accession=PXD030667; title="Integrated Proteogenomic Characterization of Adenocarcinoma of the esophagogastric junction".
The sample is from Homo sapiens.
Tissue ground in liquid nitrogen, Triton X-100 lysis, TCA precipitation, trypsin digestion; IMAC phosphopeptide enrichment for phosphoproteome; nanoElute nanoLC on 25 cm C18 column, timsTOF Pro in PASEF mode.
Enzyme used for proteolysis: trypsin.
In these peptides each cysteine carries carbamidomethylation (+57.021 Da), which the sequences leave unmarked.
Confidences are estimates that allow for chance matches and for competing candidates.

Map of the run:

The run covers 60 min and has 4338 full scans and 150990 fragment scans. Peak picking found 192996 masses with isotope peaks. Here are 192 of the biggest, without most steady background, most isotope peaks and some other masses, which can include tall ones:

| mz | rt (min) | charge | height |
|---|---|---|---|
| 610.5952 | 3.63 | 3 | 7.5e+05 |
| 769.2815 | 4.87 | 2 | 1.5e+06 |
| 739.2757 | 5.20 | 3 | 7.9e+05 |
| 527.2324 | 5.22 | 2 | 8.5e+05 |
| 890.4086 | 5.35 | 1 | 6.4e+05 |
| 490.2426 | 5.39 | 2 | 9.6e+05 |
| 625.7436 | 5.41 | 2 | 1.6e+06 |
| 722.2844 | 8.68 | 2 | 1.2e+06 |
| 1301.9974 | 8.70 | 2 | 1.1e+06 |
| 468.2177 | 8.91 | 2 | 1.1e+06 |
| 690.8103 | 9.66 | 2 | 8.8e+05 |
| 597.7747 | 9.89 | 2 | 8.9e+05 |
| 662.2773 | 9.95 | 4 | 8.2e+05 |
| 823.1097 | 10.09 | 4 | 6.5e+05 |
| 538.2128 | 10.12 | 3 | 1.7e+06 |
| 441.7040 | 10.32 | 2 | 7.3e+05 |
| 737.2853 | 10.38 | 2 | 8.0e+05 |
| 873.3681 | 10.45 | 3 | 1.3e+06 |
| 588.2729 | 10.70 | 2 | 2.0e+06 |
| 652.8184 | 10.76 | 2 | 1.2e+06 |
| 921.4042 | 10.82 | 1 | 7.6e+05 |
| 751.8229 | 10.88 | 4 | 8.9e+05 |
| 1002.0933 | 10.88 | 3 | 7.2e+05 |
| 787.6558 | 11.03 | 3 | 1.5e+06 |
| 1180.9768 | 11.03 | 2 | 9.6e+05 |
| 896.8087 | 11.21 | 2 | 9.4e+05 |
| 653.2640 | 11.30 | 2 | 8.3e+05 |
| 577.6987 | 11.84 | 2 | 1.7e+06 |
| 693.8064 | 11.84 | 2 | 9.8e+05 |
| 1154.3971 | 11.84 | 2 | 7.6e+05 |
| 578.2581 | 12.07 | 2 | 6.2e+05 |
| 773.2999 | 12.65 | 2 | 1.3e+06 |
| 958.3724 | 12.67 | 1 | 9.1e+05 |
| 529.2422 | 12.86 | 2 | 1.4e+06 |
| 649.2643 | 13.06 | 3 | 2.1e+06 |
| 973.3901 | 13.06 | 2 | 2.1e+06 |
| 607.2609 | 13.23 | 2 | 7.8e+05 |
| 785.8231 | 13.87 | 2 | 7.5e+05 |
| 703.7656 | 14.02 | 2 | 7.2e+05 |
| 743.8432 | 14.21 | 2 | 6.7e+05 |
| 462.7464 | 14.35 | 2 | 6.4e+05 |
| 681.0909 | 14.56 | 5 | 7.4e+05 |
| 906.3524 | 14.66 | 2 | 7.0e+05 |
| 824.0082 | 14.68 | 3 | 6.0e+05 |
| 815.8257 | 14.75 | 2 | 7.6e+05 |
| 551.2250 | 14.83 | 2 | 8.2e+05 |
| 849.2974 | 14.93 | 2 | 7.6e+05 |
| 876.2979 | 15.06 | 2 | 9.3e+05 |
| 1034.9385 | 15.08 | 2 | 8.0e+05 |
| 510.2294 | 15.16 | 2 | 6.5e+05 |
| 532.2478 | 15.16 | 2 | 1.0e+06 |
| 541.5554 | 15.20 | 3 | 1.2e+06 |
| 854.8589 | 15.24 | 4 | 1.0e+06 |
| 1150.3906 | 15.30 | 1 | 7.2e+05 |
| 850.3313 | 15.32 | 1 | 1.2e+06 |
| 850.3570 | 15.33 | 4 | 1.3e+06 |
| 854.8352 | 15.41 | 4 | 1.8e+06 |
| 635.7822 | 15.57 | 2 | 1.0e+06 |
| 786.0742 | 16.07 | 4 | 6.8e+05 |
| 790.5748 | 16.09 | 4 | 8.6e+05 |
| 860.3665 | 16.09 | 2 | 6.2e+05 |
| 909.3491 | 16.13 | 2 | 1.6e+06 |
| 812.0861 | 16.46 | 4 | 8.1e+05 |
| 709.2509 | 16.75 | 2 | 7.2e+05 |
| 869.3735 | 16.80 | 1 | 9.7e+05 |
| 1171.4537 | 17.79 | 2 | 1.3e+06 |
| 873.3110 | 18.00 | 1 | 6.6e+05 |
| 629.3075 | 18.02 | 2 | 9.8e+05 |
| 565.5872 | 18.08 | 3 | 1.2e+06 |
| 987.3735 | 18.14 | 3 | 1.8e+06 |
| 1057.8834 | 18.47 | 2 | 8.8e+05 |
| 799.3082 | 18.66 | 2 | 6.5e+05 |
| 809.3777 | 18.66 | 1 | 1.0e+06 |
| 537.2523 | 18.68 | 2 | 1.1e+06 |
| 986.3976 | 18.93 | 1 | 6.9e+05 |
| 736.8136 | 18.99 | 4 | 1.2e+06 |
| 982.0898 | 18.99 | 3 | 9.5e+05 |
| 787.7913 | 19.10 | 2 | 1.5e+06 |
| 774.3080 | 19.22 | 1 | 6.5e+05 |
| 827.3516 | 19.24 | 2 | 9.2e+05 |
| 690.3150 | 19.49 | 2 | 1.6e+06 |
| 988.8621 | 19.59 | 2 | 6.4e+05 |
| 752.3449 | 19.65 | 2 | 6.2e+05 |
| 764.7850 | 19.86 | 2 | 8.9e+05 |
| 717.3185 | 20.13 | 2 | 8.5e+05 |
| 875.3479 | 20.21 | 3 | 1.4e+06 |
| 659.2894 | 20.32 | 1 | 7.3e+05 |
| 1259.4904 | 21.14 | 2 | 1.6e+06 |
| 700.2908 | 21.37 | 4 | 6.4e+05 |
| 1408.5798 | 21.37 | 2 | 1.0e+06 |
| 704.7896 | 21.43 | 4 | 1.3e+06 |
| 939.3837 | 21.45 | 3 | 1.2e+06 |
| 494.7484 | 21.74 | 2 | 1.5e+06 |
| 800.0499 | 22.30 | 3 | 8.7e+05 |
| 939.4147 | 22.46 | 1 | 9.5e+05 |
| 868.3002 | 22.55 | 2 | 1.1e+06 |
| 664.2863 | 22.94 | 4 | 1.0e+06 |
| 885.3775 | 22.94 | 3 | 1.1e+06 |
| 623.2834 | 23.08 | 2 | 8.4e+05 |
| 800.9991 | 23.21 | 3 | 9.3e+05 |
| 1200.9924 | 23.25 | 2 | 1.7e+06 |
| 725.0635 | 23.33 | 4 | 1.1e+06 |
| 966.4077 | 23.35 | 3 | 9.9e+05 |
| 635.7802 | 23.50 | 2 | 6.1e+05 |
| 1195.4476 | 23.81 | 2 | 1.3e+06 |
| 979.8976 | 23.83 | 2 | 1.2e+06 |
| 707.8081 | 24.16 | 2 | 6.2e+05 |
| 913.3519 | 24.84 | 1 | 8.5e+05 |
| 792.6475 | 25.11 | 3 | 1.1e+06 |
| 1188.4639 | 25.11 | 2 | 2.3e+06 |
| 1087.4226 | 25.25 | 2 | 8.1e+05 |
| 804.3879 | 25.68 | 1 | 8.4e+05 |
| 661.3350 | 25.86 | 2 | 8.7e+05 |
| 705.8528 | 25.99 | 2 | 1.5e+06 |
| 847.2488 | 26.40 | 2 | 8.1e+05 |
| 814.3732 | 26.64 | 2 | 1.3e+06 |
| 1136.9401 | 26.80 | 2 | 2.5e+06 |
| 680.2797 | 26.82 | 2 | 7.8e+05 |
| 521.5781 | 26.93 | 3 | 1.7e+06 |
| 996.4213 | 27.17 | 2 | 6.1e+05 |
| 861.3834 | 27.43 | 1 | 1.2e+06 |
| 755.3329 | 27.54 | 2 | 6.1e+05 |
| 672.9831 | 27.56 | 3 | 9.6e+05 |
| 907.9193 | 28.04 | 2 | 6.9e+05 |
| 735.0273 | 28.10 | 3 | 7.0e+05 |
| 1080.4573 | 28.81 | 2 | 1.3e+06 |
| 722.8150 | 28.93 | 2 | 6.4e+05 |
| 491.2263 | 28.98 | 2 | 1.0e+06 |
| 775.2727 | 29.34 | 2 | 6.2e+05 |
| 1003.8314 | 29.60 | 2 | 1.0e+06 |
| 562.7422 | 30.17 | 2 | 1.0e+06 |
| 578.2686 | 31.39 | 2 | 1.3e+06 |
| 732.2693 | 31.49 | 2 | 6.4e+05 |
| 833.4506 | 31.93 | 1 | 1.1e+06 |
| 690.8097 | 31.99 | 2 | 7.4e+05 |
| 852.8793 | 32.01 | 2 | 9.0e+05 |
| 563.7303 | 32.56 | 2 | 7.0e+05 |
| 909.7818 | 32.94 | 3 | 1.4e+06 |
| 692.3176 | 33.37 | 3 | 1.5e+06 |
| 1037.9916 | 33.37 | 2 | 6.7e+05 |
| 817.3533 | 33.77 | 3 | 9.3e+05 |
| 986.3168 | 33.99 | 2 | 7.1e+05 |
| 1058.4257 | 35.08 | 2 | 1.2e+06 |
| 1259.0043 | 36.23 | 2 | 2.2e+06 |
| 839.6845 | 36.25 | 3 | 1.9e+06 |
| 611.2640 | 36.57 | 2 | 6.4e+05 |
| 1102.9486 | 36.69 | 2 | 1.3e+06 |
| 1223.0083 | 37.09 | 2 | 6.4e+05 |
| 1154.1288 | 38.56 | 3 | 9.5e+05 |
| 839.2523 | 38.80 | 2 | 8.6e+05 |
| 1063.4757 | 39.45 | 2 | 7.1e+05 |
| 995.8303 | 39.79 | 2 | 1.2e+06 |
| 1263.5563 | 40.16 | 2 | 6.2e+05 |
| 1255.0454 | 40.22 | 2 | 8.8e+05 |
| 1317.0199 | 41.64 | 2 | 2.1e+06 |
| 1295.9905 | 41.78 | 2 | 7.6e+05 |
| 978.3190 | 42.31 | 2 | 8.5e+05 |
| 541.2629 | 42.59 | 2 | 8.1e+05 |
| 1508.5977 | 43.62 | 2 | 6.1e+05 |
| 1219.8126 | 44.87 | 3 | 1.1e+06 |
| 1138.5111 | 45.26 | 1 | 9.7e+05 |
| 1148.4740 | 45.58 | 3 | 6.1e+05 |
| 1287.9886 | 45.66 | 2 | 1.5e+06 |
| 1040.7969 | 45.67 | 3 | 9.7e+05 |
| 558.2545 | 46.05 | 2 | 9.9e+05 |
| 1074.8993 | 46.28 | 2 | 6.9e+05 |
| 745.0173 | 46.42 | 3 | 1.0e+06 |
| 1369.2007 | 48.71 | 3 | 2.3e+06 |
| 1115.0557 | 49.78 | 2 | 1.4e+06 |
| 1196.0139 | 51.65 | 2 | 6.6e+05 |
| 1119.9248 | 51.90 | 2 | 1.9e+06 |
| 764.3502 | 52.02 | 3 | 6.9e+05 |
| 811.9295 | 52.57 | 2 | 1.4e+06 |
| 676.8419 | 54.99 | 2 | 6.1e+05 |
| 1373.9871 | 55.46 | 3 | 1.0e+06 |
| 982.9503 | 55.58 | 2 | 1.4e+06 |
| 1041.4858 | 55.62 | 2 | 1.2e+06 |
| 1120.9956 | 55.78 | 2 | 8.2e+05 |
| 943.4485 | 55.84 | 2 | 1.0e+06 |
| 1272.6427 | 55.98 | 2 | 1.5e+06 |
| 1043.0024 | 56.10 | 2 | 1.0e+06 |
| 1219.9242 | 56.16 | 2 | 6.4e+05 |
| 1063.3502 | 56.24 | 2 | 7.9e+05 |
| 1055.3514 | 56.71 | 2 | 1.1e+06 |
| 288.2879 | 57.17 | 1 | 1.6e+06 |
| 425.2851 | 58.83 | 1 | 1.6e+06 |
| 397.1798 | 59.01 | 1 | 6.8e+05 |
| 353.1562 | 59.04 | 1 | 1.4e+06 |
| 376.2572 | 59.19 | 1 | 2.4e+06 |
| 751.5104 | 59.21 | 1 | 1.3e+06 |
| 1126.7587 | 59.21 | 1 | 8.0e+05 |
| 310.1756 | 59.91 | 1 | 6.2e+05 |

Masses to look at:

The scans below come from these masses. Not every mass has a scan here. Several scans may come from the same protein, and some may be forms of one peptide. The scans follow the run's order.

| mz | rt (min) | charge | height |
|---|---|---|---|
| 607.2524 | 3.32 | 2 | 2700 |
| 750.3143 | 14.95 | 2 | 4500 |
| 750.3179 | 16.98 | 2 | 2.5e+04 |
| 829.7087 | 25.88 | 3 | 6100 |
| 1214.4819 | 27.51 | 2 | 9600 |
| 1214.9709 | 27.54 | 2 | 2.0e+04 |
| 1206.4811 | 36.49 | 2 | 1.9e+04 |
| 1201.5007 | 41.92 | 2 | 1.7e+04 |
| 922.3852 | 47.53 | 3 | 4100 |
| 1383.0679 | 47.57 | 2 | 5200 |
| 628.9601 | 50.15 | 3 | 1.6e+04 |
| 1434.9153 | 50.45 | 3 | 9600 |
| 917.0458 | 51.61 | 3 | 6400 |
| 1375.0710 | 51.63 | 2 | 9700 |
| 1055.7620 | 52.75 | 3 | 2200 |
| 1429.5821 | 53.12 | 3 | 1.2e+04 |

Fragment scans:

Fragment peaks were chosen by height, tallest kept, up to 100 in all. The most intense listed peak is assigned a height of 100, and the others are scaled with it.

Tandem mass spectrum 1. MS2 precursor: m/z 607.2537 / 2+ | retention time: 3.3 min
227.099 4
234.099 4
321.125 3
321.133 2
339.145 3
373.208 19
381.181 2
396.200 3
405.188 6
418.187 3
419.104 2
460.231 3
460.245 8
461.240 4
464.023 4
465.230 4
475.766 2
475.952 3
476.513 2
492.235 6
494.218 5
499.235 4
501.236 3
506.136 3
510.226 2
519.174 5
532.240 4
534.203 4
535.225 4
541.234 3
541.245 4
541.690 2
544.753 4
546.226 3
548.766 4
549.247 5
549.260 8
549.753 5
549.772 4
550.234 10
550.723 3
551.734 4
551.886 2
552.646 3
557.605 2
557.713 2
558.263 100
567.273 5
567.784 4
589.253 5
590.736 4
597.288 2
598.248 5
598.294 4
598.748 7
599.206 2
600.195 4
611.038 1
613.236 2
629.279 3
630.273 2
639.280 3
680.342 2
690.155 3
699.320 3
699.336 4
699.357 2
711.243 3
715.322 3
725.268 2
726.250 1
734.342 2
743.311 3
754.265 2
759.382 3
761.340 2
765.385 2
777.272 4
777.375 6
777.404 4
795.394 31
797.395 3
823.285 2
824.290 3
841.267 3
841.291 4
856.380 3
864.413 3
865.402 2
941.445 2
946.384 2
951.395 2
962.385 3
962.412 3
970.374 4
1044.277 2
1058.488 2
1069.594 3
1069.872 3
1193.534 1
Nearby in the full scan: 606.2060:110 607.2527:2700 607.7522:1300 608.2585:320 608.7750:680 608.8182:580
Peptide call: unidentified

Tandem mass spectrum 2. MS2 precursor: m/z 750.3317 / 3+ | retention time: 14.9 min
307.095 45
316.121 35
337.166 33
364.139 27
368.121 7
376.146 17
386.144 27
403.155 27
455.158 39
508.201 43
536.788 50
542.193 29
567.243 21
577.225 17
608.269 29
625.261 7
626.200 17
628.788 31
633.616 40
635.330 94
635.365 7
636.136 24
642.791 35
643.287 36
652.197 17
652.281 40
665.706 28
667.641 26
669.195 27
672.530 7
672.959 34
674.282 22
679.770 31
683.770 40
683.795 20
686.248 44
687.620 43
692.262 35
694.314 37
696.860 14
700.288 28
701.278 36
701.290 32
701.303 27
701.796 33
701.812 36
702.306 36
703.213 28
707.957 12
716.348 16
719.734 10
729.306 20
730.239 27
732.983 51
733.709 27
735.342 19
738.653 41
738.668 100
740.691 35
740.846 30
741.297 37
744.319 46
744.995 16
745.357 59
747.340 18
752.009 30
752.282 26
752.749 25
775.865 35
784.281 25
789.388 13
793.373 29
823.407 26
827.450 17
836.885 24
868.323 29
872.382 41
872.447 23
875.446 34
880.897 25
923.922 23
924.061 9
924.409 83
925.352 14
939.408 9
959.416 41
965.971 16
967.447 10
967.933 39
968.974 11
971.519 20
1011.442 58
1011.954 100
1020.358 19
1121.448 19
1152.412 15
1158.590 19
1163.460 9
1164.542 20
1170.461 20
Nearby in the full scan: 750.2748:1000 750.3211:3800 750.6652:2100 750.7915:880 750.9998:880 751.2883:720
Peptide call: GGGGSSSSSSELST[Phospho]PEKPPHQR
Confidence: possible, 50%
Close rivals: GGGGSSSSSSELS[Phospho]TPEKPPHQR [unlikely, 35%]
Source protein: Hamartin (TSC1, Q92574)
Ions assigned, taking the likeliest candidate:
b5 316.121
b6 403.155
b8 577.225
y10^2+ 628.788
y12-H2O^2+ 740.846
precursor-H2O^3+ 744.319
y13^2+ 793.373
y14^2+ 836.885
y16^2+ 923.922
y17^2+ 967.447
y8-NH3 971.519
y10-H3PO4 1158.590
b14-H3PO4 1163.460

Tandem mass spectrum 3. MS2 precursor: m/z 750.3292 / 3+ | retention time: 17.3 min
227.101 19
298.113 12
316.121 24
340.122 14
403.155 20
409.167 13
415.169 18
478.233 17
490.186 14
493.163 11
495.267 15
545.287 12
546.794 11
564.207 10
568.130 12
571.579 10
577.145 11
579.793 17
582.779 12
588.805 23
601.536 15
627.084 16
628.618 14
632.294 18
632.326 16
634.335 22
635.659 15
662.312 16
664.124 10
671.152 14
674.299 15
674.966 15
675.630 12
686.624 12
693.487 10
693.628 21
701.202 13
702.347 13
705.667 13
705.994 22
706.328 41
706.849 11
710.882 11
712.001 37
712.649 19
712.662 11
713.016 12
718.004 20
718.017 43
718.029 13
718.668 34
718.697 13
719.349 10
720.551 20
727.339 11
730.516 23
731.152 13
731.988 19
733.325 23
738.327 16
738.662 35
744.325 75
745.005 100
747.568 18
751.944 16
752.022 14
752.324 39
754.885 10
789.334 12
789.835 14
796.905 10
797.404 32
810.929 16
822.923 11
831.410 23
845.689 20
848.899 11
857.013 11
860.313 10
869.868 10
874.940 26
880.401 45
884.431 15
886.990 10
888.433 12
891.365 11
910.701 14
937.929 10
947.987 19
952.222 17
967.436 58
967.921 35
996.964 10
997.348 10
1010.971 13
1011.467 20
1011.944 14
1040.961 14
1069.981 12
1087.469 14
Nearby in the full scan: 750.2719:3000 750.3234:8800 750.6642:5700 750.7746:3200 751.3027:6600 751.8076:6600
Peptide call: GGGGSSSS[Phospho]SSELSTPEKPPHQR
Confidence: possible, 45%
Close rivals: GGGGSSSSSSELS[Phospho]TPEKPPHQR [unlikely, 20%]; GGGGSSSSSS[Phospho]ELSTPEKPPHQR [unlikely, 10%]; GGGGSSSSS[Phospho]SELSTPEKPPHQR [unlikely, 5%]
Source protein: Hamartin (TSC1, Q92574)
Ions assigned, taking the likeliest candidate:
b5-H2O 298.113
b5 316.121
b6 403.155
b7 490.186
y9^2+ 545.287
y10-H2O^2+ 579.793
y10^2+ 588.805
y5 634.335
precursor-H2O^3+ 744.325
y14^2+ 796.905
y15-H3PO4^2+ 831.410
y16-H3PO4^2+ 874.940
y15^2+ 880.401
y17^2+ 967.436
y18^2+ 1010.971
y18^2+ isotope 1011.467
y21-H2O^2+ 1087.469

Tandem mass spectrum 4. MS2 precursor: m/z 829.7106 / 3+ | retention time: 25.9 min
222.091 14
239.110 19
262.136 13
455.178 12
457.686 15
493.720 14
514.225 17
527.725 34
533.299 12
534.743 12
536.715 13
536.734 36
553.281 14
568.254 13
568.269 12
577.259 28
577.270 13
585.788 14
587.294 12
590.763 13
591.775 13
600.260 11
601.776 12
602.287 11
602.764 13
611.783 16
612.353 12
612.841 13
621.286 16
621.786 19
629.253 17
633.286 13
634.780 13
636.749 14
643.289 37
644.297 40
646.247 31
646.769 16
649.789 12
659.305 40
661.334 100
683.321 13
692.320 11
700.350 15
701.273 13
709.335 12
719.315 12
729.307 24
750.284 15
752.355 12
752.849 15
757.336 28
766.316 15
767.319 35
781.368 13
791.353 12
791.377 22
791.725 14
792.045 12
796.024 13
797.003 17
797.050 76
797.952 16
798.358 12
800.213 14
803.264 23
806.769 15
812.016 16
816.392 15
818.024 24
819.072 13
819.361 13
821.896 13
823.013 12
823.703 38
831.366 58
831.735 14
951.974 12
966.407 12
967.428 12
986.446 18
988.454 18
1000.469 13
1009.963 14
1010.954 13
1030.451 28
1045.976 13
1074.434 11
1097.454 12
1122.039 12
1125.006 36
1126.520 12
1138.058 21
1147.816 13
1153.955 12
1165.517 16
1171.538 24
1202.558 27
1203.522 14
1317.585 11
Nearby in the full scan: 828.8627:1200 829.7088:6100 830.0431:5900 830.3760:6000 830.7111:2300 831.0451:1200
Peptide call: THSAASSSQGASVNPEPLHS[Phospho]SLDK
Confidence: possible, 55%
Close rivals: THSAASSSQGASVNPEPLHSS[Phospho]LDK [unlikely, 35%]
Source protein: Hamartin (TSC1, Q92574)
Ions assigned, taking the likeliest candidate:
b2 239.110
y2 262.136
b12-H2O^2+ 527.725
b12^2+ 536.734
b13-H2O^2+ 577.270
y10^2+ 601.776
y5 629.253
b14-NH3^2+ 634.780
b14^2+ 643.289
y11-H2O^2+ 649.789
b8 729.307
y6 766.316
y23^3+ 796.024
precursor-H3PO4^3+ 797.050
precursor-H2O^3+ 823.703
b11-H2O 967.428
y20^2+ 1045.976
b23-H3PO4^2+ 1122.039
y22^2+ 1125.006
b13 1171.538
y10 1202.558

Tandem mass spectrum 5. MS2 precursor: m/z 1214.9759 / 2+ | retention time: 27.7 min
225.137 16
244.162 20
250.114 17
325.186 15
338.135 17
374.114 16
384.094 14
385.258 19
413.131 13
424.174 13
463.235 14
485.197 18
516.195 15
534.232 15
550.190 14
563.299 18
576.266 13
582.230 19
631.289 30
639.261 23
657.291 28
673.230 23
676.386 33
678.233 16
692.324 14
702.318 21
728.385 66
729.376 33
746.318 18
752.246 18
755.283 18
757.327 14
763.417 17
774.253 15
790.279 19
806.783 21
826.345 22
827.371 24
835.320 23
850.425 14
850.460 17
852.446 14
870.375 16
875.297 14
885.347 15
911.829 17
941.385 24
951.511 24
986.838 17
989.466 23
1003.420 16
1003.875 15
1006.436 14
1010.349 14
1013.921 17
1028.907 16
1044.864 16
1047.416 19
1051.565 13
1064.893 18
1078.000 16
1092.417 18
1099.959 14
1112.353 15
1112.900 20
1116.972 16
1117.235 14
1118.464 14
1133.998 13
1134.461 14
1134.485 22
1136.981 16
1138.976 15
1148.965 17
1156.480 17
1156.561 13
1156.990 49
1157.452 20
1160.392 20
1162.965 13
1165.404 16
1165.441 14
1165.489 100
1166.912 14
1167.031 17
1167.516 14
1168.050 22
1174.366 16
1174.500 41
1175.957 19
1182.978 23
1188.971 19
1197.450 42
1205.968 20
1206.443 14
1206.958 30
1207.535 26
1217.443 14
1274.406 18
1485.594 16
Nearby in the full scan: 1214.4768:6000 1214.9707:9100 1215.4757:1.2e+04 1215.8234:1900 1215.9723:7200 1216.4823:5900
Peptide call: NKSES[Phospho]QCDEDGM[Oxidation]TSSLSESLK isolated at M+1
Confidence: unlikely, 25%
Close rivals: NKS[Phospho]ESQCDEDGM[Oxidation]TSSLSESLK isolated at M+1 [unlikely, 15%]; N[Deamidated]KS[Phospho]ESQCDEDGM[Oxidation]TSSLSESLK [unlikely, 15%]
Source protein: Hamartin (TSC1, Q92574), if the peptide is right
Ions assigned, taking the likeliest candidate:
b2-H2O 225.137
y5 563.299
y6 676.386
y7 763.417
y8 850.460
y9 951.511
y20-NH3^2+ 1148.965
y20^2+ 1157.452
precursor-H3PO4^2+ 1165.489
precursor-NH3^2+ 1205.968

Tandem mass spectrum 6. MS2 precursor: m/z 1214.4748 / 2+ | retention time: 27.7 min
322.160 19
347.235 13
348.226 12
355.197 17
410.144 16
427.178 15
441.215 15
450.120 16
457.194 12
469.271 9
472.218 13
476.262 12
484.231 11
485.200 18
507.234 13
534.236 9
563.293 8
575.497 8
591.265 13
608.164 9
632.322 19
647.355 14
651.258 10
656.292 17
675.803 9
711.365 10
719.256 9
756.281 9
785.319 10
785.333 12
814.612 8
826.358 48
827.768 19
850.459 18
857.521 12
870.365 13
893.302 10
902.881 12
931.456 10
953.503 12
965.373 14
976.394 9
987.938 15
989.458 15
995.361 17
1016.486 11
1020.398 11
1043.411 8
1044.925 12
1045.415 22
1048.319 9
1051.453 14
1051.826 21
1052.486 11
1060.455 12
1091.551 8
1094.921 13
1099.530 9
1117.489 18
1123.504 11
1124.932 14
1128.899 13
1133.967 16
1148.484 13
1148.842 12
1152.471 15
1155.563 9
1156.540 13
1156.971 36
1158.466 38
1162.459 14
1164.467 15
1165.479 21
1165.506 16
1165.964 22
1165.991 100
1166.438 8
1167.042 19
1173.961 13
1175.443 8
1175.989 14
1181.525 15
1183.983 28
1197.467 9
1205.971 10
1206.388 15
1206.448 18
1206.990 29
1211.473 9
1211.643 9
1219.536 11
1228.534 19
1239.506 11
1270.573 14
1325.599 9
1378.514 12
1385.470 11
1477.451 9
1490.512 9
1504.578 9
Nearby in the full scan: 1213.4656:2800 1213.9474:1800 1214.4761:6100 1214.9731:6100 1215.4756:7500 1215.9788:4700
Peptide call: NKS[Phospho]ESQCDEDGM[Oxidation]TSSLSESLK
Confidence: likely, 70%
Close rivals: NKSES[Phospho]QCDEDGM[Oxidation]TSSLSESLK [unlikely, 20%]
Source protein: Hamartin (TSC1, Q92574)
Ions assigned, taking the likeliest candidate:
y3 347.235
b3 410.144
b4-H3PO4 441.215
y4 476.262
y5 563.293
b6-H3PO4 656.292
y8 850.459
y11-CH4SO 1091.551
y11 1155.563
precursor-H3PO4^2+ 1165.479
b10-H3PO4 1175.443
precursor-NH3^2+ 1205.971
y12 1270.573
b12 1477.451

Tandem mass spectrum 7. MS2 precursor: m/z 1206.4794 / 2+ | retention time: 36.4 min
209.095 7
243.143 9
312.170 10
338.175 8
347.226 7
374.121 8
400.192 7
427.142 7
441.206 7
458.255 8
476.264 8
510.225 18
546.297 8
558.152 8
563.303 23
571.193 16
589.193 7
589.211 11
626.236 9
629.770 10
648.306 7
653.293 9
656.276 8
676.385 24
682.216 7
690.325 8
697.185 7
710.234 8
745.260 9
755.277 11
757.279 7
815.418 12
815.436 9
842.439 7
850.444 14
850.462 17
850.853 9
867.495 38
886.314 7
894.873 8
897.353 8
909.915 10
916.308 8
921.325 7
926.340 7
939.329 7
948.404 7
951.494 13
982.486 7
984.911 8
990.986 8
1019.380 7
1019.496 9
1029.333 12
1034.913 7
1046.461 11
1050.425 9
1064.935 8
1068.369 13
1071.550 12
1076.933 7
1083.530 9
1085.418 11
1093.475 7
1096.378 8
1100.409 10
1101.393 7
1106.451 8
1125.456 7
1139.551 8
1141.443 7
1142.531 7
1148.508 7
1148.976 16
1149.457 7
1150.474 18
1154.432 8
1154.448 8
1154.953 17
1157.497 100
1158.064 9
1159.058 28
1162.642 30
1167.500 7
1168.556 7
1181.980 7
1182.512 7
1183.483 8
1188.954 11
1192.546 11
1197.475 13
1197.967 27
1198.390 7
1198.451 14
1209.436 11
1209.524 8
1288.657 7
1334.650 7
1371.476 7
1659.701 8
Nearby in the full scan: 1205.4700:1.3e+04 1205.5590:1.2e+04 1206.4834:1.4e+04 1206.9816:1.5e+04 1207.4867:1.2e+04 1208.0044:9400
Peptide call: NKS[Phospho]ESQCDEDGMTSSLSESLK
Confidence: likely, 70%
Close rivals: NKSES[Phospho]QCDEDGMTSSLSESLK [unlikely, 30%]
Source protein: Hamartin (TSC1, Q92574)
Ions assigned, taking the likeliest candidate:
b2 243.143
b3-H3PO4 312.170
y3 347.226
b4-H3PO4 441.206
y4-H2O 458.255
y4 476.264
y5 563.303
y6 676.385
y8 850.444
b16-H2O^2+ 916.308
y9 951.494
b8 1029.333
b19-NH3^2+ 1068.369
y19^2+ 1085.418
y11 1139.551
y20^2+ 1149.457
precursor-H3PO4^2+ 1157.497
precursor-H2O^2+ 1197.475
precursor-NH3^2+ 1197.967

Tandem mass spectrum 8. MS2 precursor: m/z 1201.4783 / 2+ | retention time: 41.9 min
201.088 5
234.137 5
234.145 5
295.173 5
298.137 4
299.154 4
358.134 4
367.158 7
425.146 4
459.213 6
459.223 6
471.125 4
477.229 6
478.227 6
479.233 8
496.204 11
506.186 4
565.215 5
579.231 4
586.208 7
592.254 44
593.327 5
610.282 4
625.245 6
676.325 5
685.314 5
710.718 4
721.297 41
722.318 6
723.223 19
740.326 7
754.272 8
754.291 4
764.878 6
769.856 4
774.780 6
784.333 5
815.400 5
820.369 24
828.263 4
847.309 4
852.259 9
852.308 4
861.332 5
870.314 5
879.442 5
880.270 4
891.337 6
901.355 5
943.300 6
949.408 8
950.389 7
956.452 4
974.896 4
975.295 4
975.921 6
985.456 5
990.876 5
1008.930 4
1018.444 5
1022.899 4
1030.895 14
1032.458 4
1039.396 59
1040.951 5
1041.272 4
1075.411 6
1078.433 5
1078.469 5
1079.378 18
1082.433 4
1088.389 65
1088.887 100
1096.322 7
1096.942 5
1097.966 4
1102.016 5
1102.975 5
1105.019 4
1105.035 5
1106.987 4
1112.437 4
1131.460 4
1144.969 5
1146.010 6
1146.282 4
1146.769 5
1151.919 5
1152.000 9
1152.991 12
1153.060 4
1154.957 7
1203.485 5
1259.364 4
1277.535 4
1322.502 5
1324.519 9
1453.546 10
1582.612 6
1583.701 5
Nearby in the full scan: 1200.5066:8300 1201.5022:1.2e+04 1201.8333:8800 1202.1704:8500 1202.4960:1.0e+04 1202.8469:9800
Peptide call: LLPAES[Phospho]EEEDEMEVEDQDSK
Confidence: confident, 99%
Source protein: Protein cereblon (CRBN, Q96SW2)
Ions assigned:
y2 234.145
internal PAE 298.137
y4-H2O 459.223
y4 477.229
y5 592.254
b6-H3PO4 593.327
y6 721.297
internal PAES[Phospho]EE 723.223
y7 820.369
y17-H3PO4^2+ 990.876
y18-H3PO4^2+ 1039.396
b9 1078.433
y18-H2O^2+ 1079.378
y18^2+ 1088.389
y18^2+ isotope 1088.887
b11 1322.502
y11 1324.519
b12 1453.546

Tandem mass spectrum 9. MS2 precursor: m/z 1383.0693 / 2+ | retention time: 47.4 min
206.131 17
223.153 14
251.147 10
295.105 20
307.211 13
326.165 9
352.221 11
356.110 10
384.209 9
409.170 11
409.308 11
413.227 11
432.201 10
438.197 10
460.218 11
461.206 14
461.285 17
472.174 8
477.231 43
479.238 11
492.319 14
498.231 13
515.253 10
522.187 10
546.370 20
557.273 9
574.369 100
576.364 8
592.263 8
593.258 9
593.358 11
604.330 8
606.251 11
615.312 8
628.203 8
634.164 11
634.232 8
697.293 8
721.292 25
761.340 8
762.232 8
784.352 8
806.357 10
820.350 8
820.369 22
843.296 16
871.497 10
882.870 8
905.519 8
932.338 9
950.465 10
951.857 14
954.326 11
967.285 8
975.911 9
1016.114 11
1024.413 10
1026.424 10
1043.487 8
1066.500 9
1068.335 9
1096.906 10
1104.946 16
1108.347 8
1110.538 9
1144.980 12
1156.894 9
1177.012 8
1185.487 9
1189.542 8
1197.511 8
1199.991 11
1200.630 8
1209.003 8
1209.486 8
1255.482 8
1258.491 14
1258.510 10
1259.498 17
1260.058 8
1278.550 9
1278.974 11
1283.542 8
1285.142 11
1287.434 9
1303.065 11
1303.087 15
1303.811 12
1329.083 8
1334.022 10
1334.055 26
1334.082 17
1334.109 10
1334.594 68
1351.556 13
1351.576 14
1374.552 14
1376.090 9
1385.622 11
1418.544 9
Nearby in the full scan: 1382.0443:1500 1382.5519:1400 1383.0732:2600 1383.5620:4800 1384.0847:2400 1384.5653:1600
Compared with scan 8, this peptide measures about 363.18 Da heavier. The peaks in common include that scan's y4, y5, y6 and y7.
Peptide call: HLPLLPAES[Phospho]EEEDEM[Oxidation]EVEDQDSK
Confidence: probable, 85%
Source protein: Protein cereblon (CRBN, Q96SW2)
Ions assigned:
a2 223.153
b2 251.147
b4 461.285
y4 477.231
internal PLLPA 492.319
b5 574.369
y5 592.263
y6 721.292
y7 820.369
b8 871.497
b19^2+ 1144.980
b20-H2O^2+ 1199.991
b20^2+ 1209.003
y20^2+ 1209.486
precursor-H3PO4^2+ 1334.082
precursor-NH3^2+ 1374.552

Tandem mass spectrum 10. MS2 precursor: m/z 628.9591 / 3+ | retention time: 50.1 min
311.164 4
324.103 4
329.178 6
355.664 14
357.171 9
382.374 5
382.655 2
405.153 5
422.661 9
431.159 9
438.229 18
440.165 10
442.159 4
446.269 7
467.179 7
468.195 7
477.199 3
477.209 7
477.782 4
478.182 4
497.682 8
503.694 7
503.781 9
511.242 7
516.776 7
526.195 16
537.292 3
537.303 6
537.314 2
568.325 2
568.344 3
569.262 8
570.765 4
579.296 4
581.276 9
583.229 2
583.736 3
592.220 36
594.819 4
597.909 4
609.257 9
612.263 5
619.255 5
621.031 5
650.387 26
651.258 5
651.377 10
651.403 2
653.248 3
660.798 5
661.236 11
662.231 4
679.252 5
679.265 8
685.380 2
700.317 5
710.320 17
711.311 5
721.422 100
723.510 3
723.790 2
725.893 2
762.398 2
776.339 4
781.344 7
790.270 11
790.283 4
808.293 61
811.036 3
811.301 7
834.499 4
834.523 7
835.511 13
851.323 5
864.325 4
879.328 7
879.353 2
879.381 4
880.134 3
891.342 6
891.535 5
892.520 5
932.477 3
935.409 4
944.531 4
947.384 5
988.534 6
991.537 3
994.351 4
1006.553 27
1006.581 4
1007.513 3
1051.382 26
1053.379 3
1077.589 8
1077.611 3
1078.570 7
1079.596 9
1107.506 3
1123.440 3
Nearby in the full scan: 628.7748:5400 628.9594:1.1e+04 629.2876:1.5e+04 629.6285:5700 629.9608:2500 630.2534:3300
Peptide call: KLNT[Phospho]ET[Phospho]FGVSGRFLR
Confidence: possible, 55%
Source protein: Protein LSM14 homolog B (LSM14B, Q9BX40), if the peptide is right
Ions assigned:
y8^2+ 446.269
b8-H3PO4^2+ 477.209
b7^2+ 497.682
b8^2+ 526.195
b10^2+ 619.255
y7 834.499
b7 994.351
b8 1051.382

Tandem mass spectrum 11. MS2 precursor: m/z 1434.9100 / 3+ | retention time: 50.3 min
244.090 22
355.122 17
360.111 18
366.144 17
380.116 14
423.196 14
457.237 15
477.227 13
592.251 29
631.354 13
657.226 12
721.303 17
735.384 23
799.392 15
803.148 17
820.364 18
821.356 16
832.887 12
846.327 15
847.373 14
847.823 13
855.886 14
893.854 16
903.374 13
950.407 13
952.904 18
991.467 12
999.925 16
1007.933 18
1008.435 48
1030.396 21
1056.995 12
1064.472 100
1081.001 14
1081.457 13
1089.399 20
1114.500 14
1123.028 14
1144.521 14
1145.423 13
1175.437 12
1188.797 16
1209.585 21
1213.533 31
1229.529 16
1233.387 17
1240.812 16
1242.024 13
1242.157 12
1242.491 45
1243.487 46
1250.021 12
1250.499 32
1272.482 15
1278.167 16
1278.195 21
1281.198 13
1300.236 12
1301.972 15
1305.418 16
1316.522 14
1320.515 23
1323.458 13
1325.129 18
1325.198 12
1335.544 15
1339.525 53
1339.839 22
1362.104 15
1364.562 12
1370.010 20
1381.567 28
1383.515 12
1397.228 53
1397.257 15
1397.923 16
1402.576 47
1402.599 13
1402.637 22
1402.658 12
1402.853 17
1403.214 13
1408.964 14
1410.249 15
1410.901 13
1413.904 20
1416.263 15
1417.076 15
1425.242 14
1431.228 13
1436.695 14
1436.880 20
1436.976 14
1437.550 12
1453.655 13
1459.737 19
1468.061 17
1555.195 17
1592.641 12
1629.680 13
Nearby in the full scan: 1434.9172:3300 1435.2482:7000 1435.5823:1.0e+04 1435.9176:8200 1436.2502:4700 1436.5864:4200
Relative to scan 9, the neutral mass is about 1537.58 Da heavier. The peaks in common include scan 9's y4, y5, y6 and y7.
Peptide call: [Acetyl]-AGEGDQQDAAHNM[Oxidation]GNHLPLLPAES[Phospho]EEEDEMEVEDQDSK
Confidence: possible, 60%
Source protein: Protein cereblon (CRBN, Q96SW2), if the peptide is right
Ions assigned:
y4 477.227
y5 592.251
y6 721.303
y7 820.364
b16^2+ 846.327
b17-H2O^2+ 893.854
b19^2+ 1007.933
b20^2+ 1064.472
b13 1383.515
y37^3+ 1397.228
b26-NH3^2+ 1417.076

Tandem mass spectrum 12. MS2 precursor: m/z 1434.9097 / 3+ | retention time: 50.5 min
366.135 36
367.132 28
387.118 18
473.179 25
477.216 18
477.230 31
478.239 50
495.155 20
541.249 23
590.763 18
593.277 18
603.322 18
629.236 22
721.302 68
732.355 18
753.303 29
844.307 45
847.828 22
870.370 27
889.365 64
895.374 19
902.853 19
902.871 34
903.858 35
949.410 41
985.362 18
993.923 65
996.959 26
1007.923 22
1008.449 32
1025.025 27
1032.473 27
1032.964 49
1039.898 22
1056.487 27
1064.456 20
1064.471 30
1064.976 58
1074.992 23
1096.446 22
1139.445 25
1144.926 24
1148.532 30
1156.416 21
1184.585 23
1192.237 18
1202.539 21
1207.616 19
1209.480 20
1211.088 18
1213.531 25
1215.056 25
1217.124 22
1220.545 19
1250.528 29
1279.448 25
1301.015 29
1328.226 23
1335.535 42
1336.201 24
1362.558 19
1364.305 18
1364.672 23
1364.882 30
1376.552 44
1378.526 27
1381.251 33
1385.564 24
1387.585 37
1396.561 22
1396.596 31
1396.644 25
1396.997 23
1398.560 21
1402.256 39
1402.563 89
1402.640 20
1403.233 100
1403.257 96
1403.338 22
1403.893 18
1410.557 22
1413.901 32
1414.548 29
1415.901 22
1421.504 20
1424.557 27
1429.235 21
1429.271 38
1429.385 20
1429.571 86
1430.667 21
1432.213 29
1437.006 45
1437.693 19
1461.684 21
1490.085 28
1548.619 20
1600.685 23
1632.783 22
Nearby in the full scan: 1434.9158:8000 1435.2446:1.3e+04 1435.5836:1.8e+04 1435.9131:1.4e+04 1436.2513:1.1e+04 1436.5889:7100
Peptide call: [Acetyl]-AGEGDQQDAAHNM[Oxidation]GNHLPLLPAES[Phospho]EEEDEMEVEDQDSK
Confidence: possible, 55%
Source protein: Protein cereblon (CRBN, Q96SW2), if the peptide is right
Ions assigned:
y4 477.230
y6 721.302
y14-NH3^2+ 847.828
b17^2+ 902.871
y8 949.410
b19^2+ 1007.923
b20^2+ 1064.471
b20^2+ isotope 1064.976
y19^2+ 1144.926
b22^2+ 1148.532
y10 1209.480
precursor-H3PO4^3+ 1402.256
precursor-NH3^3+ 1429.235
precursor-NH3^3+ isotope 1429.571
b27^2+ 1490.085

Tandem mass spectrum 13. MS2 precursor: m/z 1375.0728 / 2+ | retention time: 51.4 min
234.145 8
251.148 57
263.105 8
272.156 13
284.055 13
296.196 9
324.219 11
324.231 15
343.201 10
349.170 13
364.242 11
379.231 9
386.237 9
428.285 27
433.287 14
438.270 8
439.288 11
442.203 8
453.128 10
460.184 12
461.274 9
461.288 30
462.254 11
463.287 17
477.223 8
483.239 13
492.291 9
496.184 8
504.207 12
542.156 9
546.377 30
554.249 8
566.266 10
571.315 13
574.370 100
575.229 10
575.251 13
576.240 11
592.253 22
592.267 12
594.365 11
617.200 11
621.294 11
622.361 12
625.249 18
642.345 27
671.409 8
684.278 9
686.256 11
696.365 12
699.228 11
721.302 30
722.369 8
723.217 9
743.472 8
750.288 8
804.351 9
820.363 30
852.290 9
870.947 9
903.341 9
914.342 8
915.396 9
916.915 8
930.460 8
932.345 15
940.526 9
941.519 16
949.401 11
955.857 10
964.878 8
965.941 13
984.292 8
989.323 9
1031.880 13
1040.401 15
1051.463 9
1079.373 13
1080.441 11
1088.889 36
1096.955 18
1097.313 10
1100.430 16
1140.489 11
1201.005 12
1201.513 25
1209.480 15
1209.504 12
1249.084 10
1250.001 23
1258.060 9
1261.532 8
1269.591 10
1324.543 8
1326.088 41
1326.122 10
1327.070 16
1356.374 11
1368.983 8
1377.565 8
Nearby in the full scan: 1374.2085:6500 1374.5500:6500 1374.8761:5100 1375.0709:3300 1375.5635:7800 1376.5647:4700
Compared with scan 9, the neutral mass is about 15.99 Da lighter. Shared peaks include scan 9's b2, b4, b5, y4, y5, y6 and y7. Moved by the same mass, divided by the ion's charge: that scan's b20^2+ to 1201.005.
Peptide call: HLPLLPAES[Phospho]EEEDEMEVEDQDSK
Confidence: confident, 99%
Source protein: Protein cereblon (CRBN, Q96SW2)
Ions assigned:
y2 234.145
b2 251.148
y3 349.170
b4 461.288
y4 477.223
a5 546.377
b5 574.370
y5-NH3 575.229
y5 592.253
y6 721.302
internal PAES[Phospho]EE 723.217
y7 820.363
b9-H3PO4 940.526
y8 949.401
b17-H3PO4^2+ 965.941
y18-H2O^2+ 1079.373
y9 1080.441
b20^2+ 1201.005
b20^2+ isotope 1201.513
y10 1209.504
y21^2+ 1250.001
y11 1324.543
precursor-H3PO4^2+ 1326.088

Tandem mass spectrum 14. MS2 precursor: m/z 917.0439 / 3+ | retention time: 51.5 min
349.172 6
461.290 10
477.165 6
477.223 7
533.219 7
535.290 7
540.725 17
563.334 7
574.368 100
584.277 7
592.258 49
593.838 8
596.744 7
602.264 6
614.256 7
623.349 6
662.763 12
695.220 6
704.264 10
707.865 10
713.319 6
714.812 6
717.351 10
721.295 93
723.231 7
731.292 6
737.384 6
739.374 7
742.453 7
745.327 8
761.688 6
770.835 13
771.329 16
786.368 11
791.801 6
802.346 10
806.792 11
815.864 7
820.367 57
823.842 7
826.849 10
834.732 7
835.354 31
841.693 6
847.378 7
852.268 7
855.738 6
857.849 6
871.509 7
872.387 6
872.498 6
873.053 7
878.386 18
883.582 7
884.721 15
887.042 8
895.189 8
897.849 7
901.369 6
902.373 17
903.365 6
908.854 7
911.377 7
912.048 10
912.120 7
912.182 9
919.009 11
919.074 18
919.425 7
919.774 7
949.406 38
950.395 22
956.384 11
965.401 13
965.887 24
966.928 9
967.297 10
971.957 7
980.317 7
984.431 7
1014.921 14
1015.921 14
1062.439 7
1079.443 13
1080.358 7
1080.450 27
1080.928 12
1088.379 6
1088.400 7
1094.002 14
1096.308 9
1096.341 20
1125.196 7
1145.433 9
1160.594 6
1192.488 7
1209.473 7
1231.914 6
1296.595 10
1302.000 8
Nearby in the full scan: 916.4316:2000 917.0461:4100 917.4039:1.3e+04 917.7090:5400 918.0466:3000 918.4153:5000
The same neutral mass as scan 13, at another charge and at about the same time. Shared peaks include that scan's b5, y3, y4, y5, y6, y7, y8 and y9.
Peptide call: HLPLLPAES[Phospho]EEEDEMEVEDQDSK
Confidence: confident, 99%
Source protein: Protein cereblon (CRBN, Q96SW2)
Ions assigned:
y3 349.172
b4 461.290
y4 477.223
b10-H3PO4^2+ 535.290
y9^2+ 540.725
b5 574.368
b10^2+ 584.277
y5 592.258
y10-NH3^2+ 596.744
y11^2+ 662.763
y6-NH3 704.264
b12^2+ 713.319
y6 721.295
b7 742.453
b13^2+ 770.835
b13^2+ isotope 771.329
b14-H3PO4^2+ 786.368
y13^2+ 791.801
y7-H2O 802.346
y7 820.367
b14^2+ 835.354
b8 871.509
precursor-NH3^3+ 911.377
y8 949.406
b16-H2O^2+ 956.384
b16^2+ 965.401
b17^2+ 1014.921
y9-H2O 1062.439
b18^2+ 1079.443
y9 1080.450
y18^2+ 1088.400
y10-NH3 1192.488
y10 1209.473
b11 1296.595
b22^2+ 1302.000

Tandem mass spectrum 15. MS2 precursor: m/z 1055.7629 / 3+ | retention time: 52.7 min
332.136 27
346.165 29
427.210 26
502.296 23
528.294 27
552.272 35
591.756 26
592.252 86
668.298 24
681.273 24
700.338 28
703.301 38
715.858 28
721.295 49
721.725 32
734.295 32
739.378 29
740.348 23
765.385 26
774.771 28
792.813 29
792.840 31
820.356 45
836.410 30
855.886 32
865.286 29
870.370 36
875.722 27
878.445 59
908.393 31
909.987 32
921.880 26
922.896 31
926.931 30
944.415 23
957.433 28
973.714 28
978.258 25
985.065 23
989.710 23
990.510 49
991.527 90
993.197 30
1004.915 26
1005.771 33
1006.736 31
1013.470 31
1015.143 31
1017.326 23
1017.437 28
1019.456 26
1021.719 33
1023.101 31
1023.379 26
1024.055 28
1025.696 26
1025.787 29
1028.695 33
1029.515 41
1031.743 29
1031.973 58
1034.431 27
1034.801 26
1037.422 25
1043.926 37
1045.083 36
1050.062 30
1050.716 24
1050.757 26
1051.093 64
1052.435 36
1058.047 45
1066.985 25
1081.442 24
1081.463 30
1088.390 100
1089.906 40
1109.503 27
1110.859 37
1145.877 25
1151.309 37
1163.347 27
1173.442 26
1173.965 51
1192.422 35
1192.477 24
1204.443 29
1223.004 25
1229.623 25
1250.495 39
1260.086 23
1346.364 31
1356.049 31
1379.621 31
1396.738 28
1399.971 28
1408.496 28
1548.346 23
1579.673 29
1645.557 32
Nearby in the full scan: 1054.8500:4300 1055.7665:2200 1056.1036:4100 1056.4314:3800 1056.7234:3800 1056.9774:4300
Compared with scan 13, this peptide measures about 416.14 Da heavier. Shared peaks include scan 13's y5, y6 and y7. Moved by the same mass: scan 13's b5 to 990.510 (b9 here).
Peptide call: NMGNHLPLLPAES[Phospho]EEEDEMEVEDQDSK
Confidence: possible, 60%
Source protein: Protein cereblon (CRBN, Q96SW2), if the peptide is right
Ions assigned:
y3-NH3 332.136
y5 592.252
y6 721.295
y7 820.356
b9 990.510
precursor-H3PO4^3+ 1023.101
b18-H2O^2+ 1034.431
y18^2+ 1088.390
b20^2+ 1173.442
y10-NH3 1192.477
b21^2+ 1223.004

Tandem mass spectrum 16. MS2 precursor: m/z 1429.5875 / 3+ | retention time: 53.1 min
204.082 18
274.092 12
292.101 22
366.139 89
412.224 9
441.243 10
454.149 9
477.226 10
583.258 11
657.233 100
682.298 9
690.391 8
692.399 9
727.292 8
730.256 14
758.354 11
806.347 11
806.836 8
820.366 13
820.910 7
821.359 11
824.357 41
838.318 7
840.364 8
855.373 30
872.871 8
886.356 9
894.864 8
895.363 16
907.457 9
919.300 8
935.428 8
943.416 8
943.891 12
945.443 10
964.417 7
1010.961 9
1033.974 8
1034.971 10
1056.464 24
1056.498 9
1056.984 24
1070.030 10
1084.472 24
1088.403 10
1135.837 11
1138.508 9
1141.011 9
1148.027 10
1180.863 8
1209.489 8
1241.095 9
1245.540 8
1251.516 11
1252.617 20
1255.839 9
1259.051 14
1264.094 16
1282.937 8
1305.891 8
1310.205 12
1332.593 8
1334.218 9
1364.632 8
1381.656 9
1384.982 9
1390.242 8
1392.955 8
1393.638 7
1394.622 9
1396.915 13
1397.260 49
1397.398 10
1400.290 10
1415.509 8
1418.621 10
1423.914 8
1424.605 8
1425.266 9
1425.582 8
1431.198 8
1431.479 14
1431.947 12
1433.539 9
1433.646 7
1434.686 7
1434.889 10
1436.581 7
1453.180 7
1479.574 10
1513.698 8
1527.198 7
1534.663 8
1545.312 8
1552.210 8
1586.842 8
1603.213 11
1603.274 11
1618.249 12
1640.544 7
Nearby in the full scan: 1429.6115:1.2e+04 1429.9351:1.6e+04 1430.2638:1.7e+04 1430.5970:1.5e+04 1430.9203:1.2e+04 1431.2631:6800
Compared with scan 13, this peptide measures about 1537.61 Da heavier. Recurring here: that scan's y4, y7 and y10.
Peptide call: [Acetyl]-AGEGDQQDAAHNMGNHLPLLPAES[Phospho]EEEDEMEVEDQDSK
Confidence: possible, 60%
Source protein: Protein cereblon (CRBN, Q96SW2), if the peptide is right
Ions assigned:
b5-H2O 454.149
y4 477.226
y12^2+ 727.292
y7 820.366
b16^2+ 838.318
b17-NH3^2+ 886.356
b17^2+ 894.864
b17^2+ isotope 895.363
b18^2+ 943.416
b20^2+ 1056.498
y18^2+ 1088.403
y10 1209.489
precursor-H3PO4^3+ 1396.915
precursor-H3PO4^3+ isotope 1397.260
precursor-NH3^3+ 1423.914

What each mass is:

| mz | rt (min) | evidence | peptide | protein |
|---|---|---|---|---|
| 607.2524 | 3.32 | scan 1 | unknown | - |
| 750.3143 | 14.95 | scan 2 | GGGGSSSSSSELST[Phospho]PEKPPHQR (site uncertain) | TSC1 |
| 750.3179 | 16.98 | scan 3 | GGGGSSSS[Phospho]SSELSTPEKPPHQR (site uncertain) | TSC1 |
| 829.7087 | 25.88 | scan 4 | THSAASSSQGASVNPEPLHS[Phospho]SLDK (site uncertain) | TSC1 |
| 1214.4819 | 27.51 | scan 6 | NKS[Phospho]ESQCDEDGM[Oxidation]TSSLSESLK (site uncertain) | TSC1 |
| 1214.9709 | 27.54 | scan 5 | NKSES[Phospho]QCDEDGM[Oxidation]TSSLSESLK isolated at M+1 (only a guess) | TSC1, if the peptide is right |
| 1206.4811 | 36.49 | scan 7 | NKS[Phospho]ESQCDEDGMTSSLSESLK (site uncertain) | TSC1 |
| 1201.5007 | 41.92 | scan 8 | LLPAES[Phospho]EEEDEMEVEDQDSK | CRBN |
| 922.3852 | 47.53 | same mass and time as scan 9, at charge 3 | HLPLLPAES[Phospho]EEEDEM[Oxidation]EVEDQDSK | CRBN |
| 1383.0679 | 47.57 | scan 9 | HLPLLPAES[Phospho]EEEDEM[Oxidation]EVEDQDSK | CRBN |
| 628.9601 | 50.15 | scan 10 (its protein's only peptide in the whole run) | KLNT[Phospho]ET[Phospho]FGVSGRFLR (uncertain) | LSM14B, if the peptide is right (rests on one peptide) |
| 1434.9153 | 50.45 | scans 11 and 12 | [Acetyl]-AGEGDQQDAAHNM[Oxidation]GNHLPLLPAES[Phospho]EEEDEMEVEDQDSK (uncertain) | CRBN, if the peptide is right |
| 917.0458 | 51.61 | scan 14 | HLPLLPAES[Phospho]EEEDEMEVEDQDSK | CRBN |
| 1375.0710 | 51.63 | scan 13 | HLPLLPAES[Phospho]EEEDEMEVEDQDSK | CRBN |
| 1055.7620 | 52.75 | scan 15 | NMGNHLPLLPAES[Phospho]EEEDEMEVEDQDSK (uncertain) | CRBN, if the peptide is right |
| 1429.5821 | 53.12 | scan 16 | [Acetyl]-AGEGDQQDAAHNMGNHLPLLPAES[Phospho]EEEDEMEVEDQDSK (uncertain) | CRBN, if the peptide is right |

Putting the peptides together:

- Scans 2, 3, 4, 6 and 7: 3 peptides of Hamartin (TSC1, Q92574). These scans cover residues 519-542, 1034-1055 and 1098-1118 of its 1164 residues. Scan 5 may belong here too.
- Scans 8, 9, 13 and 14: 2 peptides of Protein cereblon (CRBN, Q96SW2). These scans cover residues 17-39 of its 442 residues. Scans 11, 12, 15 and 16 may belong here too.